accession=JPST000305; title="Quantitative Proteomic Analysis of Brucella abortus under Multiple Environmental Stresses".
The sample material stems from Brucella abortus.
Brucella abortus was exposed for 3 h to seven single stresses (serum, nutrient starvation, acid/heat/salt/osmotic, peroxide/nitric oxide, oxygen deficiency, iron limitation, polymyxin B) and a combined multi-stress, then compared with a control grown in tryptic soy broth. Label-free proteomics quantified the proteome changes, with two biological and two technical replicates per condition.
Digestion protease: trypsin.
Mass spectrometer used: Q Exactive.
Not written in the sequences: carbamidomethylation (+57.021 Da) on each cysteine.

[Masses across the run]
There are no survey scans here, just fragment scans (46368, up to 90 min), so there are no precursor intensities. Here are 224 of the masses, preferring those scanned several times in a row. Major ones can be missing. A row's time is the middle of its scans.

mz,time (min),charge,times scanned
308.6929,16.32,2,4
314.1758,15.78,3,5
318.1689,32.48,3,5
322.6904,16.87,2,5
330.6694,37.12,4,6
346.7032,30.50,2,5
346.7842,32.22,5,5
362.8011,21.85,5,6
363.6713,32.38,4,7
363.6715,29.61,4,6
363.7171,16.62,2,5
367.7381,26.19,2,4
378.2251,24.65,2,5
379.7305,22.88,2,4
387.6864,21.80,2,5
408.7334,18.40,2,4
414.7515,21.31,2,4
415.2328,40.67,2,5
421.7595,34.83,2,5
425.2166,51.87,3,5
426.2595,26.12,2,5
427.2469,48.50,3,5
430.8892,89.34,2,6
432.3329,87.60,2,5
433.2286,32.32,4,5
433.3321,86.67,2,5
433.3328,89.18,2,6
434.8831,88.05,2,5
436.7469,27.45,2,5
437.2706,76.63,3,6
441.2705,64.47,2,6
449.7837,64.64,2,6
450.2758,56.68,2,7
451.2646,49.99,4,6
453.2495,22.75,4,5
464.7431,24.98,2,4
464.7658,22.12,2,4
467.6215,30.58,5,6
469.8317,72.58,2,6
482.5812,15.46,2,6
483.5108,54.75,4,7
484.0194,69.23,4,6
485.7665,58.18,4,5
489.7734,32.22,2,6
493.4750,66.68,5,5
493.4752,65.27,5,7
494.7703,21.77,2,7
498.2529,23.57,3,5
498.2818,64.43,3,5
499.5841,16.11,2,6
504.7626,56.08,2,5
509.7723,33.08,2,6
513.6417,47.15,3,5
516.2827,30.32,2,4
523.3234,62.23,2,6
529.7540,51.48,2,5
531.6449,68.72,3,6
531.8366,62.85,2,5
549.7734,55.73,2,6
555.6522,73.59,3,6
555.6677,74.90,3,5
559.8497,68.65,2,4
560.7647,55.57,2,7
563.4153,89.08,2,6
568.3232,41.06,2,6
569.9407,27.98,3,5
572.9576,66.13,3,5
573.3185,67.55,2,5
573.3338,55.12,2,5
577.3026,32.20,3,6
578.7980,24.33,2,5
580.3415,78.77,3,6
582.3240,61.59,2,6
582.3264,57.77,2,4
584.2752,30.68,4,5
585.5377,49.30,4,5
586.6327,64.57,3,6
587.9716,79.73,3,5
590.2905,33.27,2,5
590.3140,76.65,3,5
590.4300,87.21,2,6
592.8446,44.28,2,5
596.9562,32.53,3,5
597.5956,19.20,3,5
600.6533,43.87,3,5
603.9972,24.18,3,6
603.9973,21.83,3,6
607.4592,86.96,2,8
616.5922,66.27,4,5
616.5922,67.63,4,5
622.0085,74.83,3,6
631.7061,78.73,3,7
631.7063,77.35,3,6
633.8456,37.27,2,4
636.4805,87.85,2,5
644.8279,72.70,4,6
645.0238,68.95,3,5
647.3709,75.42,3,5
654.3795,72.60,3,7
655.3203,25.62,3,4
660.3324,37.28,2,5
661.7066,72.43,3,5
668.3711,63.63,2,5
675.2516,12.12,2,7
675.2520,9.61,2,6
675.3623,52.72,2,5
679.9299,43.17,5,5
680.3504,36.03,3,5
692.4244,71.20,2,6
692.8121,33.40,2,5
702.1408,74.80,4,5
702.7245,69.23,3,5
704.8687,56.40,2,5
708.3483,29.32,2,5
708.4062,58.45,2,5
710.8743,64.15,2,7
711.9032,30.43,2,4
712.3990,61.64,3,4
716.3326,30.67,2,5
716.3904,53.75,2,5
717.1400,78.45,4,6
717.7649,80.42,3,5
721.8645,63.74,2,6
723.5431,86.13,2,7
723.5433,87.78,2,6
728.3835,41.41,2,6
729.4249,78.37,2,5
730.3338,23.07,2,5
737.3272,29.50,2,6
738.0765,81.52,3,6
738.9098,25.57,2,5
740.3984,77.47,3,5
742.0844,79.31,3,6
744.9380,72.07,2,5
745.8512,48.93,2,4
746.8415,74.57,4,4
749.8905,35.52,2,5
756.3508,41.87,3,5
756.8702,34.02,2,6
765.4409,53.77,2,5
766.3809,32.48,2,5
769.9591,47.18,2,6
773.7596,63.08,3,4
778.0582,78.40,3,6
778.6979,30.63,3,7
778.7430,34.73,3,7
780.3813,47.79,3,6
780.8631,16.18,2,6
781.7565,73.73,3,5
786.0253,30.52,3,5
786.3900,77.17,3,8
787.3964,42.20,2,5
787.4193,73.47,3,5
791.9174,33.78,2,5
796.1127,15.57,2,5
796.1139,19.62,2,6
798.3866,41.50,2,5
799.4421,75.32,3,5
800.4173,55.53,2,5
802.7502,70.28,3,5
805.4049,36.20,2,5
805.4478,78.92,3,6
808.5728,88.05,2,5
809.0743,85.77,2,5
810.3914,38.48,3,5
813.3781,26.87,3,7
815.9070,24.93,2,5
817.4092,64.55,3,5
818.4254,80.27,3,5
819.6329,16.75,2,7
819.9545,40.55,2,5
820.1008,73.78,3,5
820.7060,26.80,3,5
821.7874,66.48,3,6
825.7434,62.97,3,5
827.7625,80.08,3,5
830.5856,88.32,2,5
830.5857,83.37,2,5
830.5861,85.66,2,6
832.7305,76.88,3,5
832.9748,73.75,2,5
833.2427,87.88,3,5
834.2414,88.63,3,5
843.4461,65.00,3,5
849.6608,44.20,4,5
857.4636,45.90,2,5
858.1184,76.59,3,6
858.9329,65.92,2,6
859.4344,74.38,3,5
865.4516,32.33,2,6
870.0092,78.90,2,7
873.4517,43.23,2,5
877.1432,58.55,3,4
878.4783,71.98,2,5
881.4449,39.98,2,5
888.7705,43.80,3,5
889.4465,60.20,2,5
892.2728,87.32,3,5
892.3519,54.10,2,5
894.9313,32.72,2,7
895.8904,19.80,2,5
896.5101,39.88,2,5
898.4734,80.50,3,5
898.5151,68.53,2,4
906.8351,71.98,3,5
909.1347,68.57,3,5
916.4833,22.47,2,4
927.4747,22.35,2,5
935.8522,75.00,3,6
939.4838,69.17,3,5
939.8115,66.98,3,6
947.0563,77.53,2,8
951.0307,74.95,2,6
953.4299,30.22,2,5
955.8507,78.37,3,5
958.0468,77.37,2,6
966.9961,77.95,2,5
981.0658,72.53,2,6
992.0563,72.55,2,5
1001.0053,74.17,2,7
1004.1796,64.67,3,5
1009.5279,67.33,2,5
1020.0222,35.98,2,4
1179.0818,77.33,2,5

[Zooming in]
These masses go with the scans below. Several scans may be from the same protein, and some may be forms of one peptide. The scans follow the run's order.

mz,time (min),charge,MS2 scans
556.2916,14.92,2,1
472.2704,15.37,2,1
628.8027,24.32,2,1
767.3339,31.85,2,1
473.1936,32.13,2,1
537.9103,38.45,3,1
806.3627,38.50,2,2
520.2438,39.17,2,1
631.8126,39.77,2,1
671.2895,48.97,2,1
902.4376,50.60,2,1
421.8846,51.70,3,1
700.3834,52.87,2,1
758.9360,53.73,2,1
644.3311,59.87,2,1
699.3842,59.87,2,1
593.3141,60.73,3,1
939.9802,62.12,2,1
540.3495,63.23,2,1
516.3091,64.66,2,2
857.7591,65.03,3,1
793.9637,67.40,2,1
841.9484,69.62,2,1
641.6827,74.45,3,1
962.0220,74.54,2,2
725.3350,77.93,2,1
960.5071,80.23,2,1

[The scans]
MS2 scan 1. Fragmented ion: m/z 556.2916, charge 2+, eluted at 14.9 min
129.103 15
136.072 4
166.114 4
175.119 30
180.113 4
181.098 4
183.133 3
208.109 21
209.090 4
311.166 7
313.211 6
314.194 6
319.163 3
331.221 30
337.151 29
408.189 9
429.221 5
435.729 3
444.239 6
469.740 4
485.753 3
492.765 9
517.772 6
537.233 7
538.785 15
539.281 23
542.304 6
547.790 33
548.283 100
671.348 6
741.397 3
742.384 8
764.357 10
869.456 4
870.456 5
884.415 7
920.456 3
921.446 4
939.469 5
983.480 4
Peak assignments:
129.103 y1-H2O
884.415 y8
983.480 y9
Peptide: KVDADDLHAK
Match confidence: tentative
Protein: Transcriptional regulator, Cro/CI family (BruAb1_1831, Q57B38), if the peptide is right

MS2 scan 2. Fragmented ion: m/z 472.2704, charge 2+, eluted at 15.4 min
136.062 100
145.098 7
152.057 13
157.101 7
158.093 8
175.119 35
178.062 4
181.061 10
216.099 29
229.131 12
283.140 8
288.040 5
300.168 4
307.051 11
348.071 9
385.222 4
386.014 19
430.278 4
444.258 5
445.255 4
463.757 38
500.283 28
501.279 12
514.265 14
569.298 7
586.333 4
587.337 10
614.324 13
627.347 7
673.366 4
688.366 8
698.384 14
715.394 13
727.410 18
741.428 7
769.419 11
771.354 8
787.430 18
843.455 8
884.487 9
Peak assignments:
158.093 y1-NH3
175.119 y1
229.131 y2-NH3
300.168 y3-NH3
385.222 b3
430.278 y4
463.757 precursor-NH3++
514.265 b4
627.347 b5
688.366 y6
698.384 b6
741.428 a7
769.419 b7
787.430 y7
Peptide: RVEEIAAR
Match confidence: confident
Protein: ATP phosphoribosyltransferase (hisG, Q579Q6)

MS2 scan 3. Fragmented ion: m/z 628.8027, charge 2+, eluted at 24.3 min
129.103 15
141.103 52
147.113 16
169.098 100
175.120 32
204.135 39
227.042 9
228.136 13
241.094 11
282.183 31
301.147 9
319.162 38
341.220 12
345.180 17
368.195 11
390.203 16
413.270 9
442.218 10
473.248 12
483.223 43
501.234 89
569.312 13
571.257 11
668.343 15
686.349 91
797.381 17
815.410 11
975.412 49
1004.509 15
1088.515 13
Peak assignments: nothing assigned
Peptide: not identified

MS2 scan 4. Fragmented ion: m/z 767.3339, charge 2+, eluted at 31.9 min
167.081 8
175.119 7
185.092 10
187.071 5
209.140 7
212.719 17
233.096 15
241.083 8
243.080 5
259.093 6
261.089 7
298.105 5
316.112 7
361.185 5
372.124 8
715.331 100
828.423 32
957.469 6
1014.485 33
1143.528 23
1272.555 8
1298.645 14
Peak assignments: nothing assigned
Peptide: not identified

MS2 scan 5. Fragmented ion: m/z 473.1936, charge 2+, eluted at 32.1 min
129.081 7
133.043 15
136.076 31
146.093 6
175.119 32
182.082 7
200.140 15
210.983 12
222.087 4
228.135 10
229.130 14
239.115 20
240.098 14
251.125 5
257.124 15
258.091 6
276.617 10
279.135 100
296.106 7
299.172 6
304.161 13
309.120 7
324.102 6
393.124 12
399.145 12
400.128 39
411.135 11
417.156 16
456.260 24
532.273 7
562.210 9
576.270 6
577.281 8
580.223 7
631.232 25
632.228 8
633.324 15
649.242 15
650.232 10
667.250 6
Peak assignments:
133.043 C(cam) immonium
136.076 Y immonium
182.082 y1
229.130 a2
239.115 b2-H2O
240.098 b2-NH3
257.124 b2
279.135 y2
296.106 int(CY-CO)
324.102 int(CY)
393.124 int(CYS-H2O)
399.145 b3-H2O
400.128 b3-NH3
411.135 int(CYS)
417.156 b3
562.210 b4-H2O
580.223 b4
649.242 b5-H2O
650.232 b5-NH3
667.250 b5
Peptide: QQCYSPY
Match confidence: confident
Protein: Lectin-like protein BA14k (BruAb2_0637, Q577Y6)

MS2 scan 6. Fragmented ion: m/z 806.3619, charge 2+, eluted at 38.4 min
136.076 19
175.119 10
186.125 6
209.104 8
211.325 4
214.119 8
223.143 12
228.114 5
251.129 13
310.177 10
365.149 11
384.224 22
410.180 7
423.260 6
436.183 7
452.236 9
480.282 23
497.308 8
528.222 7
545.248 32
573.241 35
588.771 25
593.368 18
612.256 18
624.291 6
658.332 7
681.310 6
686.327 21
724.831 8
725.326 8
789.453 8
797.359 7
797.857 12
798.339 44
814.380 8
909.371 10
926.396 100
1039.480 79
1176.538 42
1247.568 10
Peak assignments:
136.076 Y immonium
175.119 y1
209.104 int(AH)
365.149 b3
410.180 int(SNAH)
436.183 b4
545.248 a5
573.241 b5
588.771 y8++
612.256 y4
624.291 y9++
658.332 a6
681.310 y10++
686.327 b6
724.831 y11++
725.326 y11++ iso1
797.359 precursor-H2O++
797.857 precursor-NH3++
798.339 y5
814.380 b7
909.371 y6-NH3
926.396 y6
1039.480 y7
1176.538 y8
1247.568 y9
Peptide: YSNAHIQWCYNR
Match confidence: confident
Protein: Lectin-like protein BA14k (BruAb2_0637, Q577Y6)

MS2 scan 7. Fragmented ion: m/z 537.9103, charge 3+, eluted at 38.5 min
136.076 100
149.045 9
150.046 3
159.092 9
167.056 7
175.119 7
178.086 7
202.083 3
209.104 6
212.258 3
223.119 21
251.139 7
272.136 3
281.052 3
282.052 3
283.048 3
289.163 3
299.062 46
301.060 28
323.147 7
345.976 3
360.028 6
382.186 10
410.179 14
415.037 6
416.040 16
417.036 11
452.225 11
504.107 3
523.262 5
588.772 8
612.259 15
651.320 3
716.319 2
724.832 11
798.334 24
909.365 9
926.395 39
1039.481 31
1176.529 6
Same neutral mass as scan 6, at another charge and at about the same time. Recurring here: that scan's y1, y4, y5, y6, y7, y8, y8++ and y11++.
Peak assignments:
136.076 Y immonium
159.092 W immonium
175.119 y1
202.083 int(SN)
209.104 int(AH)
272.136 y2-NH3
289.163 y2
323.147 int(NAH)
410.179 int(SNAH)
452.225 y3
588.772 y8++
612.259 y4
716.319 y11-NH3++
724.832 y11++
798.334 y5
909.365 y6-NH3
926.395 y6
1039.481 y7
1176.529 y8
Peptide: YSNAHIQWCYNR
Match confidence: confident
Protein: Lectin-like protein BA14k (BruAb2_0637, Q577Y6)

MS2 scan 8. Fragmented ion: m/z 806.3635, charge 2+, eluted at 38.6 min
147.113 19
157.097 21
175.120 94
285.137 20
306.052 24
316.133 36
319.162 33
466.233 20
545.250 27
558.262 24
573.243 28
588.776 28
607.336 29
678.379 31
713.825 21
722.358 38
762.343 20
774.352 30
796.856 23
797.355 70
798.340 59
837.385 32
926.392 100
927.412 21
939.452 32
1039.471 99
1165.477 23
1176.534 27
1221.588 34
Same precursor as scan 6 and at about the same time. Shared peaks include that scan's b5, y1, y5, y6, y7, y8 and y8++.
Peak assignments:
175.120 y1
545.250 a5
573.243 b5
588.776 y8++
797.355 precursor-H2O++
798.340 y5
926.392 y6
1039.471 y7
1176.534 y8
Peptide: YSNAHIQWCYNR
Match confidence: fairly confident
Protein: Lectin-like protein BA14k (BruAb2_0637, Q577Y6)

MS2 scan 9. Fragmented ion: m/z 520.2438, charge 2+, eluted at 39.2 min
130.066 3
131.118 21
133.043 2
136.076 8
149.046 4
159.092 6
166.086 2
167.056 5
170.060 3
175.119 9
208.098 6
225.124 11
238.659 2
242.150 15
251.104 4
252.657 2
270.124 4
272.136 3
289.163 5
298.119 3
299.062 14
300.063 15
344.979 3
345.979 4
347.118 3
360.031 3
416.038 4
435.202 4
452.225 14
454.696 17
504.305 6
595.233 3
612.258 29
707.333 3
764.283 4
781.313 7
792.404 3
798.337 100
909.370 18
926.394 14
Against scan 7, this peptide measures about 572.24 Da lighter. The peaks in common include scan 7's y1, y2, y3, y4, y5 and y6.
Peak assignments:
133.043 C(cam) immonium
136.076 Y immonium
159.092 W immonium
175.119 y1
225.124 b2-NH3
242.150 b2
272.136 y2-NH3
289.163 y2
298.119 y4-NH3++
347.118 int(WC)
435.202 y3-NH3
452.225 y3
595.233 y4-NH3
612.258 y4
781.313 y5-NH3
798.337 y5
909.370 y6-NH3
926.394 y6
Peptide: IQWCYNR
Match confidence: confident
Protein: Lectin-like protein BA14k (BruAb2_0637, Q577Y6)

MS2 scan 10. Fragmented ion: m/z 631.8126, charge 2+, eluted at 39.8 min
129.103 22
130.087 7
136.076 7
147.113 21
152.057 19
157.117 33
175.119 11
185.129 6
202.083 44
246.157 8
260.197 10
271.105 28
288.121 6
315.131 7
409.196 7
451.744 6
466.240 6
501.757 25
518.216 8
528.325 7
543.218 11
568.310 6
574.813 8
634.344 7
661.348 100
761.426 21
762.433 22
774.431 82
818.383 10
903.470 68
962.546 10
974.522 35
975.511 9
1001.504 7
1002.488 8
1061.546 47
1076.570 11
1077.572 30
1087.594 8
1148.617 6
Peak assignments:
175.119 y1
185.129 int(LA)
202.083 b2
246.157 y2
271.105 b3-H2O
288.121 int(SAE)
661.348 y6
774.431 y7
903.470 y8
974.522 y9
1061.546 y10
Peptide: SNSAEIGMNLAR
Match confidence: confident
Protein: Transcriptional regulator, Cro/CI family (BruAb1_1831, Q57B38)

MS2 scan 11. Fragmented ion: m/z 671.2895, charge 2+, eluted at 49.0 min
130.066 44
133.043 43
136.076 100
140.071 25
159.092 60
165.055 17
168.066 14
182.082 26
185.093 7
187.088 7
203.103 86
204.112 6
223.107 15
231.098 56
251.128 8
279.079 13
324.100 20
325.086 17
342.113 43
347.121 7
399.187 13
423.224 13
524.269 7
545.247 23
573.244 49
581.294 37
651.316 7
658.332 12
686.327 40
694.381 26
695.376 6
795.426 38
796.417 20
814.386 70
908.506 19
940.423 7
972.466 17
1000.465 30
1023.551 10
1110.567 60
Relative to scan 6, this peptide measures about 270.14 Da lighter. The peaks in common include that scan's b5, b6 and b7. Shifted by that mass: that scan's y4 to 342.113 (y2 here).
Peak assignments:
133.043 C(cam) immonium
136.076 Y immonium
159.092 W immonium
182.082 y1
223.107 a2
324.100 y2-H2O
342.113 y2
399.187 b7-NH3++
545.247 a5
573.244 b5
658.332 a6
686.327 b6
814.386 b7
972.466 a8
1000.465 b8
Peptide: YSNAHIQWCY
Match confidence: confident
Protein: Lectin-like protein BA14k (BruAb2_0637, Q577Y6)

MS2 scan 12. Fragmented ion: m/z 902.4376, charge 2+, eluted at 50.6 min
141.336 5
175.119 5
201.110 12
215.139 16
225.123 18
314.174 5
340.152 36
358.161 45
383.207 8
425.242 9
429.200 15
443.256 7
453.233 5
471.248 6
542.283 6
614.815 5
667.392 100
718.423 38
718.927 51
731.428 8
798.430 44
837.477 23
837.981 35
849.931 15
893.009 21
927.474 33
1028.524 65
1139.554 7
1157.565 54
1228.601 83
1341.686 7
Peak assignments: nothing assigned
Peptide: unknown

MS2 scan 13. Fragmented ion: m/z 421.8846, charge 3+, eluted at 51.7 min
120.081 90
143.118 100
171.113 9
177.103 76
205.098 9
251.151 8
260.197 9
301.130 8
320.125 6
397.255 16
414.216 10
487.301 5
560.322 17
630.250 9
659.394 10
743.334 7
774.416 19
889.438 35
Peak assignments:
120.081 F immonium
143.118 a2
171.113 b2
177.103 int(GF-CO)
205.098 int(GF)
251.151 int(HL)
260.197 y2
301.130 int(YH)
320.125 int(GFD)
397.255 y3
414.216 int(YHL)
560.322 y4
659.394 y5
774.416 y6
889.438 y7
Peptide: GLGFDDVYHLK
Match confidence: confident
Protein: tRNA uridine(34) hydroxylase (trhO, Q579Z7)

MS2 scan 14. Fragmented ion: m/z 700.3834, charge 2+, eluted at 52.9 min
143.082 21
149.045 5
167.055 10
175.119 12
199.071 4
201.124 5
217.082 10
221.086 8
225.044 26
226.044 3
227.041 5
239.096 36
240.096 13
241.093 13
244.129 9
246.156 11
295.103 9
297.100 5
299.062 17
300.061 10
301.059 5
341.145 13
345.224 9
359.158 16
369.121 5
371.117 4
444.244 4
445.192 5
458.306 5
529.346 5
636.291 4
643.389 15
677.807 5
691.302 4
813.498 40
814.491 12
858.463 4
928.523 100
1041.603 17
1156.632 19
Peak assignments:
143.082 b2
175.119 y1
199.071 int(TD-H2O)
217.082 int(TD)
244.129 b3
246.156 y2
341.145 b4-H2O
345.224 y3
359.158 b4
445.192 int(TDID)
458.306 y4
529.346 y5
643.389 y6
813.498 y8
928.523 y9
1041.603 y10
1156.632 y11
Peptide: AATDIDLGNALVAR
Match confidence: confident
Protein: Transcriptional regulator, Cro/CI family (BruAb1_1831, Q57B38)

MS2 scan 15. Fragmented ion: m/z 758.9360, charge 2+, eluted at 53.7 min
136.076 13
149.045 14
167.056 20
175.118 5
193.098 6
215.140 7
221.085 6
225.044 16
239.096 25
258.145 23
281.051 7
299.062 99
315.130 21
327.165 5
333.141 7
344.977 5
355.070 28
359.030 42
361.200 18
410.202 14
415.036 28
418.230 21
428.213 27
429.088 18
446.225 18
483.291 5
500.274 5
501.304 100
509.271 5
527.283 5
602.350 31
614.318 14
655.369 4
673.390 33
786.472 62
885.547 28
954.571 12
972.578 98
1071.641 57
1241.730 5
Peak assignments:
258.145 int(SGL)
315.130 b4-H2O
327.165 int(ATPG)
333.141 b4
418.230 a5
428.213 b5-H2O
446.225 b5
483.291 y5-H2O
501.304 y5
527.283 b6-H2O
602.350 y6
614.318 b7-H2O
673.390 y7
786.472 y8
885.547 y9
954.571 y10-H2O
972.578 y10
1071.641 y11
Peptide: TSSGLVSVLATPGTVK
Match confidence: confident
Protein: Glutamate racemase (murI, Q57CU6)

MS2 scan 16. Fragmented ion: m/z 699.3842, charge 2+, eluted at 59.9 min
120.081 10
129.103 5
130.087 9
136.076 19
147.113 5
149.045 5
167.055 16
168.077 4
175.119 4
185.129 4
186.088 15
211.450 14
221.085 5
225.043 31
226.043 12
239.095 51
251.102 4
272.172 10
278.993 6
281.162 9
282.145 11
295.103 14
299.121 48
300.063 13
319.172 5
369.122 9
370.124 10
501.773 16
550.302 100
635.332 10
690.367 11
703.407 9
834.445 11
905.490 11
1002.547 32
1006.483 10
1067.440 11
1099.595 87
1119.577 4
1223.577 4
Peak assignments:
168.077 b2-H2O
175.119 y1
185.129 int(LA)
186.088 b2
281.162 b3-H2O
282.145 b3-NH3
319.172 y3
501.773 y10++
550.302 y11++
690.367 precursor-H2O++
703.407 y7
834.445 y8
905.490 y9
1002.547 y10
1099.595 y11
Peptide: QGLPPAMSLALSGR
Match confidence: confident
Protein: Transcriptional regulator, Cro/CI family (BruAb1_1831, Q57B38)

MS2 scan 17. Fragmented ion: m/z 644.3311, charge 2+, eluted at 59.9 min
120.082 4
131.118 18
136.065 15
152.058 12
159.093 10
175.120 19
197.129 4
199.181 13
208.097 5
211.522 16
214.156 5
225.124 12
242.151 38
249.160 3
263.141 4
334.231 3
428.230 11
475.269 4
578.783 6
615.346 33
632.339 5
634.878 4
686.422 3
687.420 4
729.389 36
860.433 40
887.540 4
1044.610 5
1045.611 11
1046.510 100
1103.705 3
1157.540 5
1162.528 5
Peak assignments:
159.093 W immonium
175.120 y1
214.156 a2
225.124 b2-NH3
242.151 b2
428.230 b3
578.783 y9-H2O++
615.346 y5
729.389 y6
860.433 y7
1046.510 y8
1157.540 y9-NH3
Peptide: LQWMNPLTER
Match confidence: confident
Protein: DUF1499 domain-containing protein (BruAb1_0526, Q57EL9)

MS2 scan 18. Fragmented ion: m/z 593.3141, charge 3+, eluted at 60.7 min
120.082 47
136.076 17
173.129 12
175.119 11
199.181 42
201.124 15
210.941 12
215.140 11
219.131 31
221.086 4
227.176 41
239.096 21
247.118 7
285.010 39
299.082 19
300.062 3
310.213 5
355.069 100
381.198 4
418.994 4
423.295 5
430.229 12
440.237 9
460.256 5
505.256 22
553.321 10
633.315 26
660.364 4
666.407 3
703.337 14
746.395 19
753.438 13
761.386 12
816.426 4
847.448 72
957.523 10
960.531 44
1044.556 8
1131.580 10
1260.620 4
Peak assignments:
120.082 F immonium
175.119 y1
440.237 y3
553.321 y4
666.407 y5
753.438 y6
957.523 y8
1044.556 y9
1131.580 y10
1260.620 y11
Peptide: FVSLAESSGFSLLQHR
Match confidence: confident
Protein: Transcriptional regulator, Cro/CI family (BruAb1_1831, Q57B38)

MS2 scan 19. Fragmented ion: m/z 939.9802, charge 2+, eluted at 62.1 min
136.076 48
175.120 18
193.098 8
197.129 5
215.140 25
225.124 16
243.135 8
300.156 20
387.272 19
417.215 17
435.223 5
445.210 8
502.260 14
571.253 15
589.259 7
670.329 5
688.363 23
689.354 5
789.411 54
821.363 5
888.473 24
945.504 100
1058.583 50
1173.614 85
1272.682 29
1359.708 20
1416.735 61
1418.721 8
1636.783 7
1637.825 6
Peak assignments:
136.076 Y immonium
175.120 y1
215.140 a2
225.124 b2-H2O
243.135 b2
300.156 b3
387.272 y3
445.210 b4-H2O
589.259 b6-H2O
688.363 y6
789.411 y7
821.363 b8
888.473 y8
945.504 y9
1058.583 y10
1173.614 y11
1272.682 y12
1359.708 y13
1416.735 y14
Peptide: ELGYGSVDLGVTGEDLVR
Match confidence: confident
Protein: ATP phosphoribosyltransferase (hisG, Q579Q6)

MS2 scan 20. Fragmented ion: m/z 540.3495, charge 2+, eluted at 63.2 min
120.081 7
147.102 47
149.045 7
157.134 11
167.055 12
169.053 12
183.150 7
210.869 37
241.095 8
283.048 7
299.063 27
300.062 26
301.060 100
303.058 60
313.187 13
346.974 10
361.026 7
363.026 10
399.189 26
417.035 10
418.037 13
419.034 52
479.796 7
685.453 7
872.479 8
Peak assignments: nothing assigned
Peptide: no peptide assigned

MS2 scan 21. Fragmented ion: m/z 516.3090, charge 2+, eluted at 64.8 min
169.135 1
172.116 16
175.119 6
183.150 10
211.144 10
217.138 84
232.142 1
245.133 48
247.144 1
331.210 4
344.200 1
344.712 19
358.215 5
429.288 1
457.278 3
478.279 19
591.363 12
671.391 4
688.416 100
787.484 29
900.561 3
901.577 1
Peak assignments: nothing assigned
Peptide: no confident match

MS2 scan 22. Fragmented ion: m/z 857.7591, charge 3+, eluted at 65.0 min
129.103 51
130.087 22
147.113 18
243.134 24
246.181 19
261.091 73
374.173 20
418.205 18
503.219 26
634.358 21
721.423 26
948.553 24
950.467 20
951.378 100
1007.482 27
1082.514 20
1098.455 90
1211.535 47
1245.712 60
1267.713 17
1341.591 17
Peak assignments: nothing assigned
Peptide: not identified
Seems to contain ions of: MEIELFGTEMDGGER (2+, m/z 857.38): b2 261.091, b3 374.173, y4 418.205, b4 503.219, y9 951.378, y10 1098.455, y11 1211.535

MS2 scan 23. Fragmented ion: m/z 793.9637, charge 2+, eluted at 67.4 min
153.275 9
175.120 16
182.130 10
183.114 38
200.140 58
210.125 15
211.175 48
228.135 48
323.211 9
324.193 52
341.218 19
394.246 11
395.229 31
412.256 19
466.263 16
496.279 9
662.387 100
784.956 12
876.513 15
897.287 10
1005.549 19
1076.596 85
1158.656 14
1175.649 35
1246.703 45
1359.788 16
Peak assignments:
200.140 a2
210.125 b2-H2O
228.135 b2
323.211 b3-H2O
324.193 b3-NH3
341.218 b3
394.246 b4-H2O
395.229 b4-NH3
412.256 b4
466.263 y4
662.387 y6
784.956 precursor-H2O++
876.513 y8
1005.549 y9
1076.596 y10
1158.656 y11-NH3
1175.649 y11
1246.703 y12
1359.788 y13
Peptide: QVLAVAETLPVFATK
Match confidence: confident
Protein: Transcriptional regulator, Cro/CI family (BruAb1_1831, Q57B38)

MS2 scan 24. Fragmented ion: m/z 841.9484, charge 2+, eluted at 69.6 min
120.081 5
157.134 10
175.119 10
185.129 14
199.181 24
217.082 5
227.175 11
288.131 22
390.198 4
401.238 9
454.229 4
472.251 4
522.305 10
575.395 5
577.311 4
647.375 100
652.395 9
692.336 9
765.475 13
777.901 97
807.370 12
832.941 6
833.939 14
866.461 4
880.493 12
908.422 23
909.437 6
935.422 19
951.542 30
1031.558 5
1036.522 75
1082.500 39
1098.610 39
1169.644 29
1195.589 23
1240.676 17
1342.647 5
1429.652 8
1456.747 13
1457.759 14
Peak assignments: nothing assigned
Peptide: no reliable match
Seems to contain ions of: ALASFLFQDDTAMVR (2+, m/z 842.92): y1 175.119, b2 185.129, y5 577.311, y6 692.336, y7 807.370, y8 935.422, y9 1082.500, y11 1342.647

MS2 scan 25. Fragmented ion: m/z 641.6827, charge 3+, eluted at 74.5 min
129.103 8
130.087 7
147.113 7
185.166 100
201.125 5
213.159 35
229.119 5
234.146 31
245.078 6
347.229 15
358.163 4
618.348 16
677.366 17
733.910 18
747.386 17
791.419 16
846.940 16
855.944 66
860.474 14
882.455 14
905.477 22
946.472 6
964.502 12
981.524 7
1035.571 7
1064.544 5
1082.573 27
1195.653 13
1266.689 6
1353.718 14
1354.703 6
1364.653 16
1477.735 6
Peak assignments:
129.103 y1-H2O
130.087 y1-NH3
147.113 y1
185.166 a2
213.159 b2
245.078 int(ED)
358.163 int(LED)
733.910 y11++
791.419 y12++
846.940 y13-H2O++
855.944 y13++
Peptide: VLEDM(+15.99)RQEYELIIKK
Match confidence: fairly confident

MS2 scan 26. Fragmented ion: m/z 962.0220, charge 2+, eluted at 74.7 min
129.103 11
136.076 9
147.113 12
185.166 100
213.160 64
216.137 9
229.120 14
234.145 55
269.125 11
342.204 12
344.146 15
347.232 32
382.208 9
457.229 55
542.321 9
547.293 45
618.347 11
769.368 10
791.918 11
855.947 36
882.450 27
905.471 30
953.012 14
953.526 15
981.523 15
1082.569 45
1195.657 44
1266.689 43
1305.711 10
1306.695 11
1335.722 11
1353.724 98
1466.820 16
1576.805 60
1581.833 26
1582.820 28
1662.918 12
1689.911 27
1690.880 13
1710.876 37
Same neutral mass as scan 25, at another charge and at about the same time. The peaks in common include that scan's b2, y1 and y13++.
Peak assignments:
129.103 y1-H2O
136.076 Y immonium
147.113 y1
185.166 a2
213.160 b2
342.204 b3
457.229 b4
855.947 y13++
953.012 precursor-H2O++
1466.820 y11
1581.833 y12
1710.876 y13
Peptide: VLEDM(+15.99)RQEYELIIKK
Match confidence: fairly confident

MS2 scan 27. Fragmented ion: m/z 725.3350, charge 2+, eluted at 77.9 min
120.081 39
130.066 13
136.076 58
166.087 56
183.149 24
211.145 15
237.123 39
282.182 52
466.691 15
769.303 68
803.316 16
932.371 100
Peak assignments:
120.081 F immonium
136.076 Y immonium
166.087 y1
183.149 int(PL-CO)
211.145 int(PL)
237.123 y2
282.182 int(PLA)
466.691 b7++
769.303 b6
932.371 b7
Peptide: HSDGWWYPLAAF
Match confidence: fairly confident
Protein: Lectin-like protein BA14k (BruAb2_0637, Q577Y6)

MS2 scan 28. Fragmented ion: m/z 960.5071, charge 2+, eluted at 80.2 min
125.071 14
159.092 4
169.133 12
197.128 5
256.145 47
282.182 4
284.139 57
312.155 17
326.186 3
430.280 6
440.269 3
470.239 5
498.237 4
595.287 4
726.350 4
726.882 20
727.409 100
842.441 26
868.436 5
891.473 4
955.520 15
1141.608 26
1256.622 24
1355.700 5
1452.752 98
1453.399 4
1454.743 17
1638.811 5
Peak assignments:
159.092 W immonium
169.133 int(PV-CO)
197.128 int(PV)
256.145 int(PW-CO)
282.182 b3
284.139 int(PW)
312.155 int(PVD)
430.280 y4
498.237 int(WPVD)
595.287 int(PWPVD)
726.350 int(PVDWLD)
726.882 y13++
727.409 y7
842.441 y8
868.436 y15++
955.520 y9
1141.608 y10
1256.622 y11
1355.700 y12
1452.752 y13
1638.811 y14
Peptide: LAPWPVDWLDPAEAIAR
Match confidence: confident
Protein: Glutamate racemase (murI, Q57CU6)

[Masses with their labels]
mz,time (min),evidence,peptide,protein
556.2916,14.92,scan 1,KVDADDLHAK (uncertain),"Transcriptional regulator, Cro/CI family (Q57B38), if the peptide is right"
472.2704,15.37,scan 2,RVEEIAAR,hisG
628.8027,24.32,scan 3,not assigned,-
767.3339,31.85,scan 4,not assigned,-
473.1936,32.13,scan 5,QQCYSPY,Lectin-like protein BA14k (Q577Y6)
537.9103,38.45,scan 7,YSNAHIQWCYNR,Lectin-like protein BA14k (Q577Y6)
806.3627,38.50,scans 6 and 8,YSNAHIQWCYNR,Lectin-like protein BA14k (Q577Y6)
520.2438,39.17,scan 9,IQWCYNR,Lectin-like protein BA14k (Q577Y6)
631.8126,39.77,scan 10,SNSAEIGMNLAR,"Transcriptional regulator, Cro/CI family (Q57B38)"
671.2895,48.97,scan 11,YSNAHIQWCY,Lectin-like protein BA14k (Q577Y6)
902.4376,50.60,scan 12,not assigned,-
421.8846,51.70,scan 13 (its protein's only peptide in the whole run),GLGFDDVYHLK,trhO (rests on one peptide)
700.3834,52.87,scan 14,AATDIDLGNALVAR,"Transcriptional regulator, Cro/CI family (Q57B38)"
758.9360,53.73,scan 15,TSSGLVSVLATPGTVK,murI
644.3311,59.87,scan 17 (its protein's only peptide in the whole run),LQWMNPLTER,DUF1499 domain-containing protein (Q57EL9) (rests on one peptide)
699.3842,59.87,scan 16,QGLPPAMSLALSGR,"Transcriptional regulator, Cro/CI family (Q57B38)"
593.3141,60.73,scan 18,FVSLAESSGFSLLQHR,"Transcriptional regulator, Cro/CI family (Q57B38)"
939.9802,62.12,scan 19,ELGYGSVDLGVTGEDLVR,hisG
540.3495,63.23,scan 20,not assigned,-
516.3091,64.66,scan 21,not assigned,-
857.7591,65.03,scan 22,not assigned,-
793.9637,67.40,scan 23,QVLAVAETLPVFATK,"Transcriptional regulator, Cro/CI family (Q57B38)"
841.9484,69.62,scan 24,not assigned,-
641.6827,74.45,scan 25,VLEDM(+15.99)RQEYELIIKK,-
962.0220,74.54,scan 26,VLEDM(+15.99)RQEYELIIKK,-
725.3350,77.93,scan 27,HSDGWWYPLAAF,Lectin-like protein BA14k (Q577Y6)
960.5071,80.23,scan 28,LAPWPVDWLDPAEAIAR,murI

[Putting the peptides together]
- Scans 2 and 19: 2 peptides of ATP phosphoribosyltransferase (hisG, Q579Q6). These scans cover residues 60-77 and 217-224 of its 231 residues.
- Scans 5, 6, 7, 8, 9, 11 and 27: 5 peptides of Lectin-like protein BA14k (BruAb2_0637, Q577Y6). These scans cover residues 91-102, 130-141 and 160-166 of its 166 residues.
- Scans 10, 14, 16, 18 and 23: 5 peptides of Transcriptional regulator, Cro/CI family (BruAb1_1831, Q57B38). These scans cover residues 2-13, 375-389, 540-553, 567-580 and 612-627 of its 650 residues. Scan 1 may belong here too.
- Scans 15 and 28: 2 peptides of Glutamate racemase (murI, Q57CU6). These scans cover residues 123-138 and 217-233 of its 277 residues.